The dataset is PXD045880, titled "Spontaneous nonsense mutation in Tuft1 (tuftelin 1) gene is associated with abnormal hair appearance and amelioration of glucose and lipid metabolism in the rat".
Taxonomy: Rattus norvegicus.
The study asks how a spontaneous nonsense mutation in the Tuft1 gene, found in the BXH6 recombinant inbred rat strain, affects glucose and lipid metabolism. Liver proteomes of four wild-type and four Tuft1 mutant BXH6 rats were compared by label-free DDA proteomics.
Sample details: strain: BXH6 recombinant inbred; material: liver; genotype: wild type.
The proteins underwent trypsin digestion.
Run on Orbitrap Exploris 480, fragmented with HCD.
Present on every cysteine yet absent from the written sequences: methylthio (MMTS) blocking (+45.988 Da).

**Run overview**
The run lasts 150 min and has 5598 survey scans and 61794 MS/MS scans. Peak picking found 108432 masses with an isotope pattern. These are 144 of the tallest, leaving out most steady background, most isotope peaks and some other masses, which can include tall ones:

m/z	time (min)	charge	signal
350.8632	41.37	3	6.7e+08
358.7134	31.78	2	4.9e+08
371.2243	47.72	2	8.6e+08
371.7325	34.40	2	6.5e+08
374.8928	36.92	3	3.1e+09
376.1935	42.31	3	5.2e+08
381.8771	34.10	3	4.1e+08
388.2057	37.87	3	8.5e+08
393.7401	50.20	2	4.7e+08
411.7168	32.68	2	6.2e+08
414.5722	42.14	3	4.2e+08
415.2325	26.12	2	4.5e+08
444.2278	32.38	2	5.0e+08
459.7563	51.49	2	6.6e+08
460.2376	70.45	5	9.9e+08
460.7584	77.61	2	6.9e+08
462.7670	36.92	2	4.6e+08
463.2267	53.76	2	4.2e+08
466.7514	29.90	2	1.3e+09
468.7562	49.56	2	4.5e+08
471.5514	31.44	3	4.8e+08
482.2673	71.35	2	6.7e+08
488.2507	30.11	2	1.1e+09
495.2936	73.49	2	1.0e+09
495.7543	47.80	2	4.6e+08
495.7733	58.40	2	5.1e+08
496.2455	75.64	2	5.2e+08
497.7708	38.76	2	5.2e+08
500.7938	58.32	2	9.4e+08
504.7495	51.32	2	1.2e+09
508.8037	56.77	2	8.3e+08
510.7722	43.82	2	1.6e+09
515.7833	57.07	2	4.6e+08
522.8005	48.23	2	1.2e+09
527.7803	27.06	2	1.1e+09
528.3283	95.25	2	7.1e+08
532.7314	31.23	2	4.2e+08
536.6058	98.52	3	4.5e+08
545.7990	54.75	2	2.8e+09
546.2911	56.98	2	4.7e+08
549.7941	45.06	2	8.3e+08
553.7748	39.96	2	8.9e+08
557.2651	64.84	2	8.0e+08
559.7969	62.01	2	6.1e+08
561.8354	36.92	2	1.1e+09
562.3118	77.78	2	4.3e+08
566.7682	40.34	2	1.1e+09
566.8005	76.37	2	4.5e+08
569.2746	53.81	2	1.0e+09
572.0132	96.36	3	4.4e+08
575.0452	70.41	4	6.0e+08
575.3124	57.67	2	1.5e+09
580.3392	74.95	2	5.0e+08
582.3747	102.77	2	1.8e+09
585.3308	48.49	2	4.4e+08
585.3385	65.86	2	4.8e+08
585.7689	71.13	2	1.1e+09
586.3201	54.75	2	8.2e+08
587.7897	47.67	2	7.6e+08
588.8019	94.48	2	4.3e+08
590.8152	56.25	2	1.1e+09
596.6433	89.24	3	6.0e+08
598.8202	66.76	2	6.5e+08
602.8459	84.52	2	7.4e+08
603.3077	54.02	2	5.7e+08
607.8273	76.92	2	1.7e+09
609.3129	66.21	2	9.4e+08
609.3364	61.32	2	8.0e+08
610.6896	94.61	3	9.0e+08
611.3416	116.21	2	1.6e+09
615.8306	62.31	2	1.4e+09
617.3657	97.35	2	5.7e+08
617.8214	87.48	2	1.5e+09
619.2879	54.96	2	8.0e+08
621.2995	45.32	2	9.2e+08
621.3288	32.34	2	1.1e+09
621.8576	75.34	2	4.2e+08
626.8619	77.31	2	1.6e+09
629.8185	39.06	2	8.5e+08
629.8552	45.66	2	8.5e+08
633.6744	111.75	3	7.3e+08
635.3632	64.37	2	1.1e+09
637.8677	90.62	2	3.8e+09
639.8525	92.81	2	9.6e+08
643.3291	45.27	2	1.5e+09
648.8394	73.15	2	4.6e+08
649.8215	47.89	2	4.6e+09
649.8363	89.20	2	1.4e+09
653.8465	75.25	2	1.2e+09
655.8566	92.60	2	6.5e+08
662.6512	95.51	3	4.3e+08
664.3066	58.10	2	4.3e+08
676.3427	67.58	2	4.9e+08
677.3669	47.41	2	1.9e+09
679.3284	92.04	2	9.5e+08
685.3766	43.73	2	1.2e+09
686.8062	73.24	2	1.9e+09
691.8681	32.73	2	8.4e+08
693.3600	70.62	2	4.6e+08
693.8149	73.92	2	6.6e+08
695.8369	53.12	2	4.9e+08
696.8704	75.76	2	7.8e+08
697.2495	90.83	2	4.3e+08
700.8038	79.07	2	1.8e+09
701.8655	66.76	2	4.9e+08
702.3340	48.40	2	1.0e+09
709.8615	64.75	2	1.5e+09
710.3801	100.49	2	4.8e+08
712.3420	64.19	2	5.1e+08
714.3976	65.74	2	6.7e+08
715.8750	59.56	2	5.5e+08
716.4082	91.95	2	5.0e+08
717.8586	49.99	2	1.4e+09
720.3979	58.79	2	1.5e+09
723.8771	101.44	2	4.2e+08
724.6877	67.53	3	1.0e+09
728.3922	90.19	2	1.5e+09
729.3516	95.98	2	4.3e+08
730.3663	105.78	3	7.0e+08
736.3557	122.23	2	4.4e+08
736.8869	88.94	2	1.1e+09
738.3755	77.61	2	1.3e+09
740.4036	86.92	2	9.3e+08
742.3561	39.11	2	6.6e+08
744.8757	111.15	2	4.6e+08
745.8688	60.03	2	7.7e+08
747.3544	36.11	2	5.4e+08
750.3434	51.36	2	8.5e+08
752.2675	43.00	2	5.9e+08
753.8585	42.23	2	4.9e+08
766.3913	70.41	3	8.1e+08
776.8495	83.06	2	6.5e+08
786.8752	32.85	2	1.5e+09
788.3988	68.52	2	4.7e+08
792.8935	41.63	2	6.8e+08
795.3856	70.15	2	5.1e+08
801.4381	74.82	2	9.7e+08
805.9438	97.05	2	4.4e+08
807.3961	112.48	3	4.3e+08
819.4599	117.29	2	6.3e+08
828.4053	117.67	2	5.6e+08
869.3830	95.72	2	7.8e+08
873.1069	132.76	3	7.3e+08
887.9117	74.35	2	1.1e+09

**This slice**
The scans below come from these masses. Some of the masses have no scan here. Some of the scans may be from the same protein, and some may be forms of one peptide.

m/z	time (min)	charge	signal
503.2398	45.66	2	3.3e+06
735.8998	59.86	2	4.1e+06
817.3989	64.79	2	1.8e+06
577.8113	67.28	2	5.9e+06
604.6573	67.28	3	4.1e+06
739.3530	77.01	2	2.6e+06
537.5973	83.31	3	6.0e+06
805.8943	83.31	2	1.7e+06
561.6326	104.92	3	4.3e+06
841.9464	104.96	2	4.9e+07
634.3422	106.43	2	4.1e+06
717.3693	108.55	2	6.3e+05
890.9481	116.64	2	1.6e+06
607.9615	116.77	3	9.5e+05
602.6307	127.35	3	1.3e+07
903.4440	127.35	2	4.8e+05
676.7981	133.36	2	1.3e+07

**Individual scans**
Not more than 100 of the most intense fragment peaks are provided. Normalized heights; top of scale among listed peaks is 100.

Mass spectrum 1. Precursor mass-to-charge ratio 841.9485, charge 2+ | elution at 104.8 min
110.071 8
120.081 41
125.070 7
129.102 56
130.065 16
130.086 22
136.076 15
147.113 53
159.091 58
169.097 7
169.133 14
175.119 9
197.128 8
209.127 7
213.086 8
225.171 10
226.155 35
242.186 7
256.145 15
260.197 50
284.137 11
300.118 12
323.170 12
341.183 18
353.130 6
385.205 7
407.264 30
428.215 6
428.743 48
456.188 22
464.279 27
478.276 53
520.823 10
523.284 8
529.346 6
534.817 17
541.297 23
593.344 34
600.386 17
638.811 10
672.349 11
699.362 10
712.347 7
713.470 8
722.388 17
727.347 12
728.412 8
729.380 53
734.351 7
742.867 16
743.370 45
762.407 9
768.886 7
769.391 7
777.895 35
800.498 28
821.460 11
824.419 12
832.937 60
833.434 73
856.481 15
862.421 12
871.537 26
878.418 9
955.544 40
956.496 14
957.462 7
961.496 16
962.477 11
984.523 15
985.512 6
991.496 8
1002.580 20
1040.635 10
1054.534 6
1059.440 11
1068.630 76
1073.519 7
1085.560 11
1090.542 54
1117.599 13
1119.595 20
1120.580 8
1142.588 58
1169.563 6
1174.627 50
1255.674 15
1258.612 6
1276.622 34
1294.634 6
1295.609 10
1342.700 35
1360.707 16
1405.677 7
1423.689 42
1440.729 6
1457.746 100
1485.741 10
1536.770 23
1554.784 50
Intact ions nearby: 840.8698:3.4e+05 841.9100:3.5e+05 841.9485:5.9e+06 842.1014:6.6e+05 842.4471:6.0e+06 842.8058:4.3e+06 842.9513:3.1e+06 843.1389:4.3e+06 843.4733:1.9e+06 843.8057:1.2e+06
ID: KPDSLGTYVEWFLK
Posterior probability: 0.99
Source protein: Sulfotransferase 2A6 (Sult2a6, P22789) (or a close relative)
Peak annotations: imm F (120.081), y1-H2O (129.102), y1-NH3 (130.086), imm Y (136.076), y1 (147.113), imm W (159.091), b2-NH3 (209.127), internal-PD (213.086), b2 (226.155), y2-H2O (242.186), y2 (260.197), internal-PDS (300.118), b3-H2O (323.170), b3 (341.183), y3 (407.264), b4 (428.215), b5-H2O (523.284), b5 (541.297), y4 (593.344), b11++ (638.811), b7 (699.362), b12++ (712.347), y5 (722.388), b13++ (768.886), y13-NH3++ (769.391), y13++ (777.895), y6 (821.460), prec-H2O++ (832.937), prec-NH3++ (833.434), b8 (862.421), b9 (961.496), y7 (984.523), b10-NH3 (1073.519), y8 (1085.560), b10 (1090.542), y9 (1142.588), y10 (1255.674), b11-H2O (1258.612), b11 (1276.622), y11 (1342.700), b12-H2O (1405.677), b12 (1423.689), y12 (1457.746), b13 (1536.770), y13 (1554.784)

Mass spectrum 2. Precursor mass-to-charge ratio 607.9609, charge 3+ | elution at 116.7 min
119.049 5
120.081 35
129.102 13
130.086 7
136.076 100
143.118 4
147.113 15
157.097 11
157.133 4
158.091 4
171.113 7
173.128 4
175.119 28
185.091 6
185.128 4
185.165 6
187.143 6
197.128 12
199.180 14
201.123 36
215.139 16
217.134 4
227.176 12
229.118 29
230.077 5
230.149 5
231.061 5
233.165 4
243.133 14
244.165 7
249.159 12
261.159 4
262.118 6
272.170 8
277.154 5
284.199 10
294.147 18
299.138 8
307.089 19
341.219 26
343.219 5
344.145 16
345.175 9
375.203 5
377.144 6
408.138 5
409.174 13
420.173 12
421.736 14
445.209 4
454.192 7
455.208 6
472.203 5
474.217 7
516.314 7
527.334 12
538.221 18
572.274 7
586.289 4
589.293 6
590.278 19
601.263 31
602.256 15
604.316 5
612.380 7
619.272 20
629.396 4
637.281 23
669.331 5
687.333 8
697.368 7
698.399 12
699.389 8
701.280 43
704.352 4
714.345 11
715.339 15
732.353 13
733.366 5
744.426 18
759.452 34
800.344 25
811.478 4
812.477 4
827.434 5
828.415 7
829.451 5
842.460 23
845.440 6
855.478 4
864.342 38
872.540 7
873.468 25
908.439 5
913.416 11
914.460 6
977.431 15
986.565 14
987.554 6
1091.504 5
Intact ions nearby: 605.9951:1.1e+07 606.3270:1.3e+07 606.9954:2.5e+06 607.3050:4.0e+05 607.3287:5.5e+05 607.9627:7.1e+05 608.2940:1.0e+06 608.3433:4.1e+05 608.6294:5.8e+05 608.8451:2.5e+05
ID: ELDNFLLLYYEDM(ox)K
Posterior probability: 0.99
Source protein: Sulfotransferase 2A6 (Sult2a6, P22789)
Peak annotations: imm F (120.081), y1-H2O (129.102), y1-NH3 (130.086), imm Y (136.076), y1 (147.113), a2 (215.139), y2-CH4SO (230.149), b2 (243.133), y2 (294.147), y3-CH4SO (345.175), internal-NFL (375.203), internal-DNF (377.144), internal-YED (408.138), y3 (409.174), b4-H2O (454.192), b4 (472.203), y4-CH4SO (474.217), y4 (538.221), b5-H2O (601.263), b5 (619.272), y5-CH4SO (637.281), y5 (701.280), b6-H2O (714.345), b6 (732.353), y6-CH4SO (800.344), b7-H2O (827.434), b7-NH3 (828.415), b7 (845.440), y6 (864.342), y7 (977.431)
Probable co-eluting peptide: DDLIFNIIPR (2+, m/z 608.34): y1 (175.119), b2 (231.061), y2 (272.170), b3 (344.145), y5 (612.380), y6 (759.452), y7 (872.540)

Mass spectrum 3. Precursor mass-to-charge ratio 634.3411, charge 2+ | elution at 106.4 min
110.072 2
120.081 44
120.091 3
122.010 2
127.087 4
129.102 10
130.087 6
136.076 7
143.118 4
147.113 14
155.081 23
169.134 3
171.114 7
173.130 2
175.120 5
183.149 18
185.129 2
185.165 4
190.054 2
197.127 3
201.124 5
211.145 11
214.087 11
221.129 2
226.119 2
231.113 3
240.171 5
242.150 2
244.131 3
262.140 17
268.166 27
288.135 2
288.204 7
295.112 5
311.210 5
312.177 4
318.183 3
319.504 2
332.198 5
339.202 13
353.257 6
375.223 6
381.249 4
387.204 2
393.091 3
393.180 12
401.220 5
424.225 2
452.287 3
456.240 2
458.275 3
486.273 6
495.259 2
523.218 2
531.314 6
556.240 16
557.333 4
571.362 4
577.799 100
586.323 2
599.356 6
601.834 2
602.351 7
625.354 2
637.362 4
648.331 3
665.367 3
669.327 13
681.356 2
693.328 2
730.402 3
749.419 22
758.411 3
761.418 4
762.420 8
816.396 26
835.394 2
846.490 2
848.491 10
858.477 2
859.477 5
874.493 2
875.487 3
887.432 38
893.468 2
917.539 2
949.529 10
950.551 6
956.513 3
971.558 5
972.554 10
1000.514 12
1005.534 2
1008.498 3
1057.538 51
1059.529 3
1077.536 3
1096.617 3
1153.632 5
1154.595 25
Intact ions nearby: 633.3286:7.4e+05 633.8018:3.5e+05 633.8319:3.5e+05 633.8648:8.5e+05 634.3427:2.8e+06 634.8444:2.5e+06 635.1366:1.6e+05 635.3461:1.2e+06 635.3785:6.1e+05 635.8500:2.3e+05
ID: LPGLAFLYMDK
Posterior probability: 0.99
Source protein: Prolargin (Prelp, Q9EQP5)
Peak annotations: imm F (120.081), internal-PG-CO (127.087), y1-H2O (129.102), y1-NH3 (130.087), imm Y (136.076), internal-GL-CO (143.118), y1 (147.113), internal-PG (155.081), internal-GL (171.114), a2 (183.149), internal-LA (185.129), b2 (211.145), a3 (240.171), internal-GLA (242.150), y2-H2O (244.131), y2 (262.140), b3 (268.166), internal-YM (295.112), internal-LAF (332.198), internal-PGLA (339.202), a4 (353.257), b4 (381.249), y3 (393.180), internal-FLY (424.225), b5 (452.287), internal-PGLAF (486.273), internal-AFLY (495.259), internal-LYMD (523.218), y4 (556.240), a6 (571.362), y10++ (577.799), b6 (599.356), y5 (669.327), y6 (816.396), y7 (887.432), y8 (1000.514), y9 (1057.538), y10 (1154.595)

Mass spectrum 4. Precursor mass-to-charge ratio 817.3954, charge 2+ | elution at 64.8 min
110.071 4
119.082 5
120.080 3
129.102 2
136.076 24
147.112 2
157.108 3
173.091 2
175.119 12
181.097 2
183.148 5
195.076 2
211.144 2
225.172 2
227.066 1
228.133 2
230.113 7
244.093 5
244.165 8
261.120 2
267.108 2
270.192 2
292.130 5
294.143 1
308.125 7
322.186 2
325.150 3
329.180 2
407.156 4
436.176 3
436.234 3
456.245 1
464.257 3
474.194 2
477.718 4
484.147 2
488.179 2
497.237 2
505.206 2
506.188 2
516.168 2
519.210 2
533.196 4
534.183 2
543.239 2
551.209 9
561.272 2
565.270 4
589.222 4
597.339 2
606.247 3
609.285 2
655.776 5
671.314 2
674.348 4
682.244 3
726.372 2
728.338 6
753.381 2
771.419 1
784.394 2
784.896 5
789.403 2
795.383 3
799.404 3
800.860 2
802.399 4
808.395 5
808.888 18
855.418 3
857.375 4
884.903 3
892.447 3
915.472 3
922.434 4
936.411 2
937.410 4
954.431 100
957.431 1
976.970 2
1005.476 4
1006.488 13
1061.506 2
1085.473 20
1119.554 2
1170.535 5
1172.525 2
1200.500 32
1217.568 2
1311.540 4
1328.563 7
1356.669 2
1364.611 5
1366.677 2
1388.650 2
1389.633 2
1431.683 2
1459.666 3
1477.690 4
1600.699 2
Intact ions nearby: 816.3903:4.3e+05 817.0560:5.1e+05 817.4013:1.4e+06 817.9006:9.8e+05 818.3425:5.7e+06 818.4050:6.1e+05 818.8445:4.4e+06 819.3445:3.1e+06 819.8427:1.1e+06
ID: RLPTEEEWEFAAR
Posterior probability: 0.90
Source protein: Inactive C-alpha-formylglycine-generating enzyme 2 (Sumf2, A6J0P7)
Peak annotations: imm F (120.080), y1-H2O (157.108), y1 (175.119), b2 (270.192), y4 (464.257), b5 (597.339), b6 (726.372), prec-H2O++ (808.395), prec-NH3++ (808.888), b7 (855.418), b9 (1170.535), y11 (1364.611), b11 (1388.650), a12 (1431.683), b12 (1459.666), y12 (1477.690)

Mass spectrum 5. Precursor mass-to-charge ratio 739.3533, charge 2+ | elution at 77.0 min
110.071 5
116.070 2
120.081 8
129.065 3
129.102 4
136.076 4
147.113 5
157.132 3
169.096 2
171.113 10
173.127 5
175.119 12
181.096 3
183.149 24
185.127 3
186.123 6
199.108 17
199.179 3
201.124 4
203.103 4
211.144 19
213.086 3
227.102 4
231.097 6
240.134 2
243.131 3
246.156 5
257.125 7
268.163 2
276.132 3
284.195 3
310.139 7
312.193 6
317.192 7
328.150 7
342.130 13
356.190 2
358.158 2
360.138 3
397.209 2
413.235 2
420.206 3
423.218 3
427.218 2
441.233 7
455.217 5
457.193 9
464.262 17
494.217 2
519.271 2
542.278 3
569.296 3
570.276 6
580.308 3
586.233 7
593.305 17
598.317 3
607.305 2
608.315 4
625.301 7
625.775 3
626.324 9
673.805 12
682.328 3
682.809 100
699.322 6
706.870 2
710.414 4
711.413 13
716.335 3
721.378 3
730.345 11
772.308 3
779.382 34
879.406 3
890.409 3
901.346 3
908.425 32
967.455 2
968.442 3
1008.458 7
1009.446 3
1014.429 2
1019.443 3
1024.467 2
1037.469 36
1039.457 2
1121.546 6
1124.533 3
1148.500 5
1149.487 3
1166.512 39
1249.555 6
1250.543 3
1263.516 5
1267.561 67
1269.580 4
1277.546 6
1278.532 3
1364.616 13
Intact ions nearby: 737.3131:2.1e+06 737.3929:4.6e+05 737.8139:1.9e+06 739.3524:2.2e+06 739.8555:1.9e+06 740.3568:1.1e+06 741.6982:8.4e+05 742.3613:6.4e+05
Against scan 4, the neutral mass is about 156.08 Da lighter. The peaks in common include scan 4's y1, y4 and y11. Moved by the same mass: that scan's b6 to 570.276 (b5 here), b7 to 699.322 (b6 here).
ID: LPTEEEWEFAAR
Posterior probability: 0.99
Source protein: Inactive C-alpha-formylglycine-generating enzyme 2 (Sumf2, A6J0P7)
Peak annotations: imm F (120.081), internal-PT-CO (171.113), y1 (175.119), internal-PT-H2O (181.096), a2 (183.149), internal-PT (199.108), internal-TE-CO (203.103), b2 (211.144), internal-TE-H2O (213.086), internal-TE (231.097), y2 (246.156), a3 (284.195), internal-PTE-H2O (310.139), b3 (312.193), y3 (317.192), internal-PTE (328.150), internal-TEE-H2O (342.130), internal-TEE (360.138), b4 (441.233), internal-PTEE (457.193), y4 (464.262), b5 (570.276), internal-PTEEE (586.233), y5 (593.305), y10-NH3++ (625.775), y11-H2O++ (673.805), y11++ (682.809), b6 (699.322), prec-H2O++ (730.345), y6 (779.382), y7-H2O (890.409), y7 (908.425), y8 (1037.469), y9-H2O (1148.500), y9-NH3 (1149.487), y9 (1166.512), y10-H2O (1249.555), y10-NH3 (1250.543), y10 (1267.561), y11 (1364.616)

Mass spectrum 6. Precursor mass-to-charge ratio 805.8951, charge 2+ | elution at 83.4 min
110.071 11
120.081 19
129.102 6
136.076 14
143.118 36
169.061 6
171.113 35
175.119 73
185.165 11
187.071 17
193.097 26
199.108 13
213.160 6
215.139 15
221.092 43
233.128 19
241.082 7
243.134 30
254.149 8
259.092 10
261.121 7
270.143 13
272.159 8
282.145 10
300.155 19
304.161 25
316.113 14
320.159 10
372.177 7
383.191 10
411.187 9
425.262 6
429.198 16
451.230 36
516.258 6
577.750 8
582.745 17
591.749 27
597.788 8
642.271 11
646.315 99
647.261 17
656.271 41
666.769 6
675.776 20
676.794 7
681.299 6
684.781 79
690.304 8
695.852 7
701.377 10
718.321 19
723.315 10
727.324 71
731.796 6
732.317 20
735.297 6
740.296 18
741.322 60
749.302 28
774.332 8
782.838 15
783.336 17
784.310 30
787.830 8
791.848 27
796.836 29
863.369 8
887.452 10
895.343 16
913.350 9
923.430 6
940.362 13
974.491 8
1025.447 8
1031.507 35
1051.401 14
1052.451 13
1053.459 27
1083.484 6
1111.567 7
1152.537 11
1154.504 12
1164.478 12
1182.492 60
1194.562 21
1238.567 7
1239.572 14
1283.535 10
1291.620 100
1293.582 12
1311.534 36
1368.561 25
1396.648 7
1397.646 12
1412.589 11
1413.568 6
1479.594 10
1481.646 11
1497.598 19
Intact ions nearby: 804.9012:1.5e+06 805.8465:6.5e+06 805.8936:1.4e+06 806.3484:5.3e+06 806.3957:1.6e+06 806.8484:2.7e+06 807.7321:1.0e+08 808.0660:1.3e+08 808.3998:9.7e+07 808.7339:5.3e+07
ID: GYVPYGSWFEHIR
Posterior probability: 0.99
Source protein: Sulfotransferase 2A6 (Sult2a6, P22789)
Peak annotations: imm H (110.071), imm F (120.081), imm Y (136.076), y1 (175.119), a2 (193.097), b2 (221.092), b3 (320.159), y3 (425.262), y8++ (516.258), y9++ (597.788), y10++ (646.315), y11++ (695.852), y5 (701.377), y6 (887.452), y7 (974.491), y8 (1031.507), y9 (1194.562), y10 (1291.620)

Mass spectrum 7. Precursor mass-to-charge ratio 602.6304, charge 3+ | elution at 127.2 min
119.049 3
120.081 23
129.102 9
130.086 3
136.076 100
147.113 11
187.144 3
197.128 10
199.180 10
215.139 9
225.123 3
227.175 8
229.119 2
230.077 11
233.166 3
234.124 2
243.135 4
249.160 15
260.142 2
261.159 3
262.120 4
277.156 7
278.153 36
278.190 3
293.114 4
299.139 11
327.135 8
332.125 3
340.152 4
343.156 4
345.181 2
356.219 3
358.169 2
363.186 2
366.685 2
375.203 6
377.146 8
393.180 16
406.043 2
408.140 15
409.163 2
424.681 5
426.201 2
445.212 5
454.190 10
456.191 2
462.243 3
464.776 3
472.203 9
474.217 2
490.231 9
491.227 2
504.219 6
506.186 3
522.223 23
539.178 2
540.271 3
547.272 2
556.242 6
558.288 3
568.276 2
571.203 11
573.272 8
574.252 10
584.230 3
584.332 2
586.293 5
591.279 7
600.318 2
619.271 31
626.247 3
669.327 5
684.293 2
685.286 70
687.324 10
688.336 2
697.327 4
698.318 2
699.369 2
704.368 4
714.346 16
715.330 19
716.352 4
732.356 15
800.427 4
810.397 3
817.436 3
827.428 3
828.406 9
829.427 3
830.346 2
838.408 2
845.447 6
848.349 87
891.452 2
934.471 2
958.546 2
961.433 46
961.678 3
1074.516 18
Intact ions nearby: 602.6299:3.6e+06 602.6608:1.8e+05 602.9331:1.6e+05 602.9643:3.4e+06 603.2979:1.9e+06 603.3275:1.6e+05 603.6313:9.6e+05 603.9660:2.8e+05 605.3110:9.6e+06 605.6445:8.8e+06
Compared with scan 2, the neutral mass is about 15.99 Da lighter. The peaks in common include that scan's b2, b4, b5, b6, b7 and y1. Moved by the same mass: that scan's y2 to 278.153, y3 to 393.180, y4 to 522.223, y5 to 685.286, y6 to 848.349.
ID: ELDNFLLLYYEDMK
Posterior probability: 0.99
Source protein: Sulfotransferase 2A6 (Sult2a6, P22789)
Peak annotations: imm F (120.081), y1-H2O (129.102), y1-NH3 (130.086), imm Y (136.076), y1 (147.113), internal-LL-CO (199.180), a2 (215.139), b2-H2O (225.123), internal-LL (227.175), internal-LD (229.119), internal-DN (230.077), internal-FL-CO (233.166), internal-NF-CO (234.124), b2 (243.135), internal-LY-CO (249.160), y2-H2O (260.142), internal-FL (261.159), internal-NF (262.120), internal-LY (277.156), y2 (278.153), internal-YE (293.114), internal-YY-CO (299.139), internal-YY (327.135), b3-H2O (340.152), internal-NFL (375.203), internal-DNF (377.146), y3 (393.180), internal-YED (408.140), y6++ (424.681), b4-H2O (454.190), b4 (472.203), internal-LDNF (490.231), y4 (522.223), internal-YEDM (539.178), internal-YYED (571.203), a5 (591.279), b5 (619.271), y5 (685.286), b6-H2O (714.346), b6-NH3 (715.330), y11-NH3++ (716.352), b6 (732.356), b7-H2O (827.428), b7-NH3 (828.406), y6-H2O (830.346), b7 (845.447), y6 (848.349), y7 (961.433), y8 (1074.516)

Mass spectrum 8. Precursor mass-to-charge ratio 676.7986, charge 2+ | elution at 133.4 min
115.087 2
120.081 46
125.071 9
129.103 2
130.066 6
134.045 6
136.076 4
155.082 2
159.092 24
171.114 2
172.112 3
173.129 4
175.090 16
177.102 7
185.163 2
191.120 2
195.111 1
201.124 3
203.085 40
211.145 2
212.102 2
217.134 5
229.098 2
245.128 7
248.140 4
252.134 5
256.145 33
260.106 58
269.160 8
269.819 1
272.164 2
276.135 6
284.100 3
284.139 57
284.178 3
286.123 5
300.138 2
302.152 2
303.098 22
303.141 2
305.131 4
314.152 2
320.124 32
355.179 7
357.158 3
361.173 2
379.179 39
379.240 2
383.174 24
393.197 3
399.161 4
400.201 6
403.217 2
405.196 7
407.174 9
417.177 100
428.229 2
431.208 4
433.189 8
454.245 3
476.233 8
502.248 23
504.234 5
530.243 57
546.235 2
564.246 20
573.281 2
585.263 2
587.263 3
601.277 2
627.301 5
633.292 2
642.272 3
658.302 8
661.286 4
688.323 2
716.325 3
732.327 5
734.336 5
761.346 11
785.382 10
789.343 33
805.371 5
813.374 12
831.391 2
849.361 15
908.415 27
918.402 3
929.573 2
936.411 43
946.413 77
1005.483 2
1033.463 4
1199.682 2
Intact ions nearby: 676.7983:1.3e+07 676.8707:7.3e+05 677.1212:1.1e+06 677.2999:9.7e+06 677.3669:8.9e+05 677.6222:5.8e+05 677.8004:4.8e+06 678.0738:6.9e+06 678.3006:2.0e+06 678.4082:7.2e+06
ID: MAGFPPGMFPWD
Posterior probability: 0.99
Source protein: Sulfotransferase 2A6 (Sult2a6, P22789)
Peak annotations: imm F (120.081), y1 (134.045), internal-PG (155.082), imm W (159.092), a2 (175.090), internal-PP (195.111), b2 (203.085), internal-FP-CO (217.134), internal-FP (245.128), internal-PPG (252.134), internal-PW-CO (256.145), b3 (260.106), internal-AGF (276.135), internal-PW (284.139), internal-PGM (286.123), internal-GFP (302.152), y2 (320.124), a4 (379.179), internal-PPGM (383.174), b4 (407.174), y3 (417.177), internal-FPW (431.208), internal-PGMF (433.189), internal-PPGMF (530.243), y4-H2O (546.235), y4 (564.246), a6 (573.281), b6 (601.277), b7 (658.302), internal-PGMFPW (716.325), a8 (761.346), b8 (789.343), y7 (849.361), a9 (908.415), b9-H2O (918.402), b9 (936.411), y8 (946.413), b10 (1033.463)

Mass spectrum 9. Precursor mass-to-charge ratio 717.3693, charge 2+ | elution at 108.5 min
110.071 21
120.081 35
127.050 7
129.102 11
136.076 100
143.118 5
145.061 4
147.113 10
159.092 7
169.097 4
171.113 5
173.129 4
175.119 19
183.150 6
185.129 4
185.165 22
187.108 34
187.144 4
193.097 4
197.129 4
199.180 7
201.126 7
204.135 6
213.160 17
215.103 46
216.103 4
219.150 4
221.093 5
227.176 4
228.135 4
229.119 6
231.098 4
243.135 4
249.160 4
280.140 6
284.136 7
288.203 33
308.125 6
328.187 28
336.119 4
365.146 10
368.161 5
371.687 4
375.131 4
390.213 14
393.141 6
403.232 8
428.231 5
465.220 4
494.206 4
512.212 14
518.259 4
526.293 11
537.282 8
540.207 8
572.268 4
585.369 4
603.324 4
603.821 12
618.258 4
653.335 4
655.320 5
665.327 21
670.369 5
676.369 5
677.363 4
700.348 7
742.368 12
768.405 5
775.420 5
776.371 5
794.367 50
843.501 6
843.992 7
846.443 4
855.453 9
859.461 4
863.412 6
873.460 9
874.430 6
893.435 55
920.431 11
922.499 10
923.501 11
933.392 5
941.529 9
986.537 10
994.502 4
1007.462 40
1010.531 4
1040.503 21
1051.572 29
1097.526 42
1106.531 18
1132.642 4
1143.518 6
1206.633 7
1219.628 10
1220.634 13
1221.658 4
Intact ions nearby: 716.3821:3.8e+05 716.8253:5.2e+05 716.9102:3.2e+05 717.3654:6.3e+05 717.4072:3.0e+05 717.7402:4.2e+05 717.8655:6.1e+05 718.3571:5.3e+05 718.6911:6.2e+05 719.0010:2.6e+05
ID: DVLVSGYYFWGK
Posterior probability: 0.90
Source protein: Sulfotransferase 2A6 (Sult2a6, P22789)
Peak annotations: imm F (120.081), y1-H2O (129.102), imm Y (136.076), y1 (147.113), imm W (159.092), a2 (187.108), y2 (204.135), b2 (215.103), internal-SGY (308.125), b3 (328.187), y3 (390.213), y4 (537.282), y5 (700.348), y6 (863.412), y7 (920.431), y8 (1007.462), y9 (1106.531)
Probable co-eluting peptide: AAHANPPTLLLPVIHMLEGR (3+, m/z 717.40): y1 (175.119), b3 (280.140), b5 (465.220), y6 (742.368), y7 (855.453), b9 (873.460), b10 (986.537), y9 (1051.572)

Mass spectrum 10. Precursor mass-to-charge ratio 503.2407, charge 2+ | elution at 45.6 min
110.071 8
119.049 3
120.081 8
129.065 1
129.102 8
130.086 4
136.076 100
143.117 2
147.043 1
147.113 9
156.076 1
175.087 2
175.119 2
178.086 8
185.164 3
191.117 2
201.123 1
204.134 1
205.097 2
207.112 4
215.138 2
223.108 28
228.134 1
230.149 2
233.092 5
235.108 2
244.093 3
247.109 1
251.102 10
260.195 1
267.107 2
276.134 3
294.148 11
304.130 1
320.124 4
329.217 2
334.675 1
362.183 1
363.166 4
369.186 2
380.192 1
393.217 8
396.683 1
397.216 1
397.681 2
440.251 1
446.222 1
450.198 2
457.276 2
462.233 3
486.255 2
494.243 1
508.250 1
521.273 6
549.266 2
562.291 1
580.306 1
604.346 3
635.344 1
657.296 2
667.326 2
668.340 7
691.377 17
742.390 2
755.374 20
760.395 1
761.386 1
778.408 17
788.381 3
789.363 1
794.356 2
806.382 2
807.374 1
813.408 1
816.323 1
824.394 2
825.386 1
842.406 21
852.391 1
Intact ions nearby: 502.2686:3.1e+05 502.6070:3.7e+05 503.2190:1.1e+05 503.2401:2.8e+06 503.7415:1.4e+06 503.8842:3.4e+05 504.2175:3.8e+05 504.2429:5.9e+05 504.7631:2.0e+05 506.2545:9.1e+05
ID: YSSFQVM(ox)K
Posterior probability: 0.99
Source protein: Sulfotransferase 2A6 (Sult2a6, P22789) (or a close relative)
Peak annotations: imm F (120.081), y1-H2O (129.102), y1-NH3 (130.086), imm Y (136.076), y1 (147.113), internal-SF-CO (207.112), a2 (223.108), internal-QV (228.134), y2-CH4SO (230.149), b2-H2O (233.092), internal-SF (235.108), internal-VM(ox) (247.109), b2 (251.102), internal-FQ (276.134), y2 (294.148), b3-H2O (320.124), y3-CH4SO (329.217), y5++ (334.675), internal-SFQ (363.166), y6-H2O++ (369.186), y3 (393.217), internal-SSFQ (450.198), y4-CH4SO (457.276), internal-SFQV (462.233), y4 (521.273), y5-CH4SO (604.346), y5 (668.340), y6-CH4SO (691.377), y6 (755.374), y7-CH4SO (778.408), y7-H2O (824.394), y7-NH3 (825.386), y7 (842.406)

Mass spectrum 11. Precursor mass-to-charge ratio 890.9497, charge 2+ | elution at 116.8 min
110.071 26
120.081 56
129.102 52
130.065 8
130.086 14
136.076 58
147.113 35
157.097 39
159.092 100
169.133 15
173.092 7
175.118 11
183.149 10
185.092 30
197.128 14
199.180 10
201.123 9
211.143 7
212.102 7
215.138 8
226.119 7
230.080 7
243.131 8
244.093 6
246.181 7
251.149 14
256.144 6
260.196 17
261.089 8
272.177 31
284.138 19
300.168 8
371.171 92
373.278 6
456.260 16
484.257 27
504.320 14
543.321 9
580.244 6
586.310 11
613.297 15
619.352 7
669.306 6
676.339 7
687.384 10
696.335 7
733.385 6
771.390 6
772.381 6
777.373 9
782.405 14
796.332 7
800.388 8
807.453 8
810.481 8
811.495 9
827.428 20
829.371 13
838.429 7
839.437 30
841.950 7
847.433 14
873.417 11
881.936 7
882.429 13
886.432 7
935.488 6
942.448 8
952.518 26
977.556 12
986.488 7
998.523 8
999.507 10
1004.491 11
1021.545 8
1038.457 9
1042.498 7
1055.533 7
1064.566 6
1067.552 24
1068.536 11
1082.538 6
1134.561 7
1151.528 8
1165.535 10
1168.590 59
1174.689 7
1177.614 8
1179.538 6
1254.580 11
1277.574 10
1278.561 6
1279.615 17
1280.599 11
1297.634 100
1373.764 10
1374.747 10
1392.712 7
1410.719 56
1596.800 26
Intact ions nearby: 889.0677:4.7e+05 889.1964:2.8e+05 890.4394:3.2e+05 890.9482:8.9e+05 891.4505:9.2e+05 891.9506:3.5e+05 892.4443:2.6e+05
ID: SPWIETDLGYDMLIK
Posterior probability: 0.99
Source protein: Sulfotransferase 2A6 (Sult2a6, P22789) (or a close relative)
Peak annotations: y1-H2O (129.102), y1-NH3 (130.086), imm Y (136.076), y1 (147.113), a2 (157.097), imm W (159.092), b2 (185.092), internal-PW-CO (256.144), y2 (260.196), internal-PW (284.138), b3 (371.171), y3 (373.278), a4 (456.260), b4 (484.257), y4 (504.320), b5 (613.297), y5 (619.352), b6-H2O (696.335), y6 (782.405), b7 (829.371), y14-H2O++ (838.429), y7 (839.437), y14++ (847.433), prec-H2O++ (881.936), prec-NH3++ (882.429), y8-NH3 (935.488), b8 (942.448), y8 (952.518), y9 (1067.552), y10 (1168.590), b11 (1277.574), y11-H2O (1279.615), y11-NH3 (1280.599), y11 (1297.634), y12-H2O (1392.712), y12 (1410.719), y13 (1596.800)

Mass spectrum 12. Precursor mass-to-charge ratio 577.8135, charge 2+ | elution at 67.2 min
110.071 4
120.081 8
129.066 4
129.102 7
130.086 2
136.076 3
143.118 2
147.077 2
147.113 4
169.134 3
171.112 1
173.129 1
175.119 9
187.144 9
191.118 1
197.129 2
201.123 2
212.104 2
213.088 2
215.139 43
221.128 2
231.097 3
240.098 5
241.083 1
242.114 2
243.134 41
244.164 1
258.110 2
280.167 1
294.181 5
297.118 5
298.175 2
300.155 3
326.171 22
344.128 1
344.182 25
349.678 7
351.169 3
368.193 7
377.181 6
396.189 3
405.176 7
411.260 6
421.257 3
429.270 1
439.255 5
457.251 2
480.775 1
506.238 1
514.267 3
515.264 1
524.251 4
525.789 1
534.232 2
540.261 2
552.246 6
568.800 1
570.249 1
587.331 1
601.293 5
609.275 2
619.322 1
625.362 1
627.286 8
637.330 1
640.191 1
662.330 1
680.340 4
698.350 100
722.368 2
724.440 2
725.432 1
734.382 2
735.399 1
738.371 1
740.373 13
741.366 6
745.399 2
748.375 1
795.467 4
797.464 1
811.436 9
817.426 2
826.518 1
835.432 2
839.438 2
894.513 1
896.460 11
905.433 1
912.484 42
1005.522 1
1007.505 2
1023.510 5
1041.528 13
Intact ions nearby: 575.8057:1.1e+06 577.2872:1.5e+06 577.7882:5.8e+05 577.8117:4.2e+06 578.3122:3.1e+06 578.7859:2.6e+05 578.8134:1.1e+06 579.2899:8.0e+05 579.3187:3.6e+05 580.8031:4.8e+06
ID: IETIPSGYFK
Posterior probability: 0.99
Source protein: Prolargin (Prelp, Q9EQP5)
Peak annotations: imm F (120.081), y1-H2O (129.102), y1-NH3 (130.086), imm Y (136.076), y1 (147.113), internal-ET-H2O (213.088), a2 (215.139), internal-ET (231.097), internal-PSG (242.114), b2 (243.134), internal-IPS-H2O (280.167), y2 (294.181), internal-IPS (298.175), b3-H2O (326.171), b3 (344.182), y6++ (349.678), internal-PSGY (405.176), b4-H2O (439.255), y4 (514.267), internal-PSGYF (552.246), prec-H2O++ (568.800), y5 (601.293), y6-H2O (680.340), y6 (698.350), y7 (811.436), y8 (912.484), y9-H2O (1023.510), y9 (1041.528)

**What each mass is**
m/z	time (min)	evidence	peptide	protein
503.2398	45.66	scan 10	YSSFQVM(ox)K	Sult2a6 (or a close relative)
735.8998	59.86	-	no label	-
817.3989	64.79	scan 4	RLPTEEEWEFAAR	Sumf2
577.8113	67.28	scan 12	IETIPSGYFK	Prelp
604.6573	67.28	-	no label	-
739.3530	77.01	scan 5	LPTEEEWEFAAR	Sumf2
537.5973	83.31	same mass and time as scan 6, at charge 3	GYVPYGSWFEHIR	Sult2a6
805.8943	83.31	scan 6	GYVPYGSWFEHIR	Sult2a6
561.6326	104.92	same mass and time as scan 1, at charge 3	KPDSLGTYVEWFLK	Sult2a6 (or a close relative)
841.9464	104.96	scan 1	KPDSLGTYVEWFLK	Sult2a6 (or a close relative)
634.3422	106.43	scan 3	LPGLAFLYMDK	Prelp
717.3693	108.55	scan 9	DVLVSGYYFWGK	Sult2a6
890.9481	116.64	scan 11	SPWIETDLGYDMLIK	Sult2a6 (or a close relative)
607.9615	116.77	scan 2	ELDNFLLLYYEDM(ox)K	Sult2a6
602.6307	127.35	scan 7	ELDNFLLLYYEDMK	Sult2a6
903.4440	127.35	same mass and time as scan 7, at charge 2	ELDNFLLLYYEDMK	Sult2a6
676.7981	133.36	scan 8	MAGFPPGMFPWD	Sult2a6

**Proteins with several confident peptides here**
- Scans 1, 2, 6, 7, 8, 9, 10 and 11: 7 peptides of Sulfotransferase 2A6 (Sult2a6, P22789). These scans cover residues 74-88, 124-135, 141-167, 174-187, 216-223 and 273-284 of its 284 residues. 3 of the peptides could also come from a close relative.
- Scans 3 and 12: 2 peptides of Prolargin (Prelp, Q9EQP5). These scans cover residues 144-154 and 249-258 of its 377 residues.
- Scans 4 and 5: 2 peptides of Inactive C-alpha-formylglycine-generating enzyme 2 (Sumf2, A6J0P7). These scans cover residues 168-180 of its 307 residues.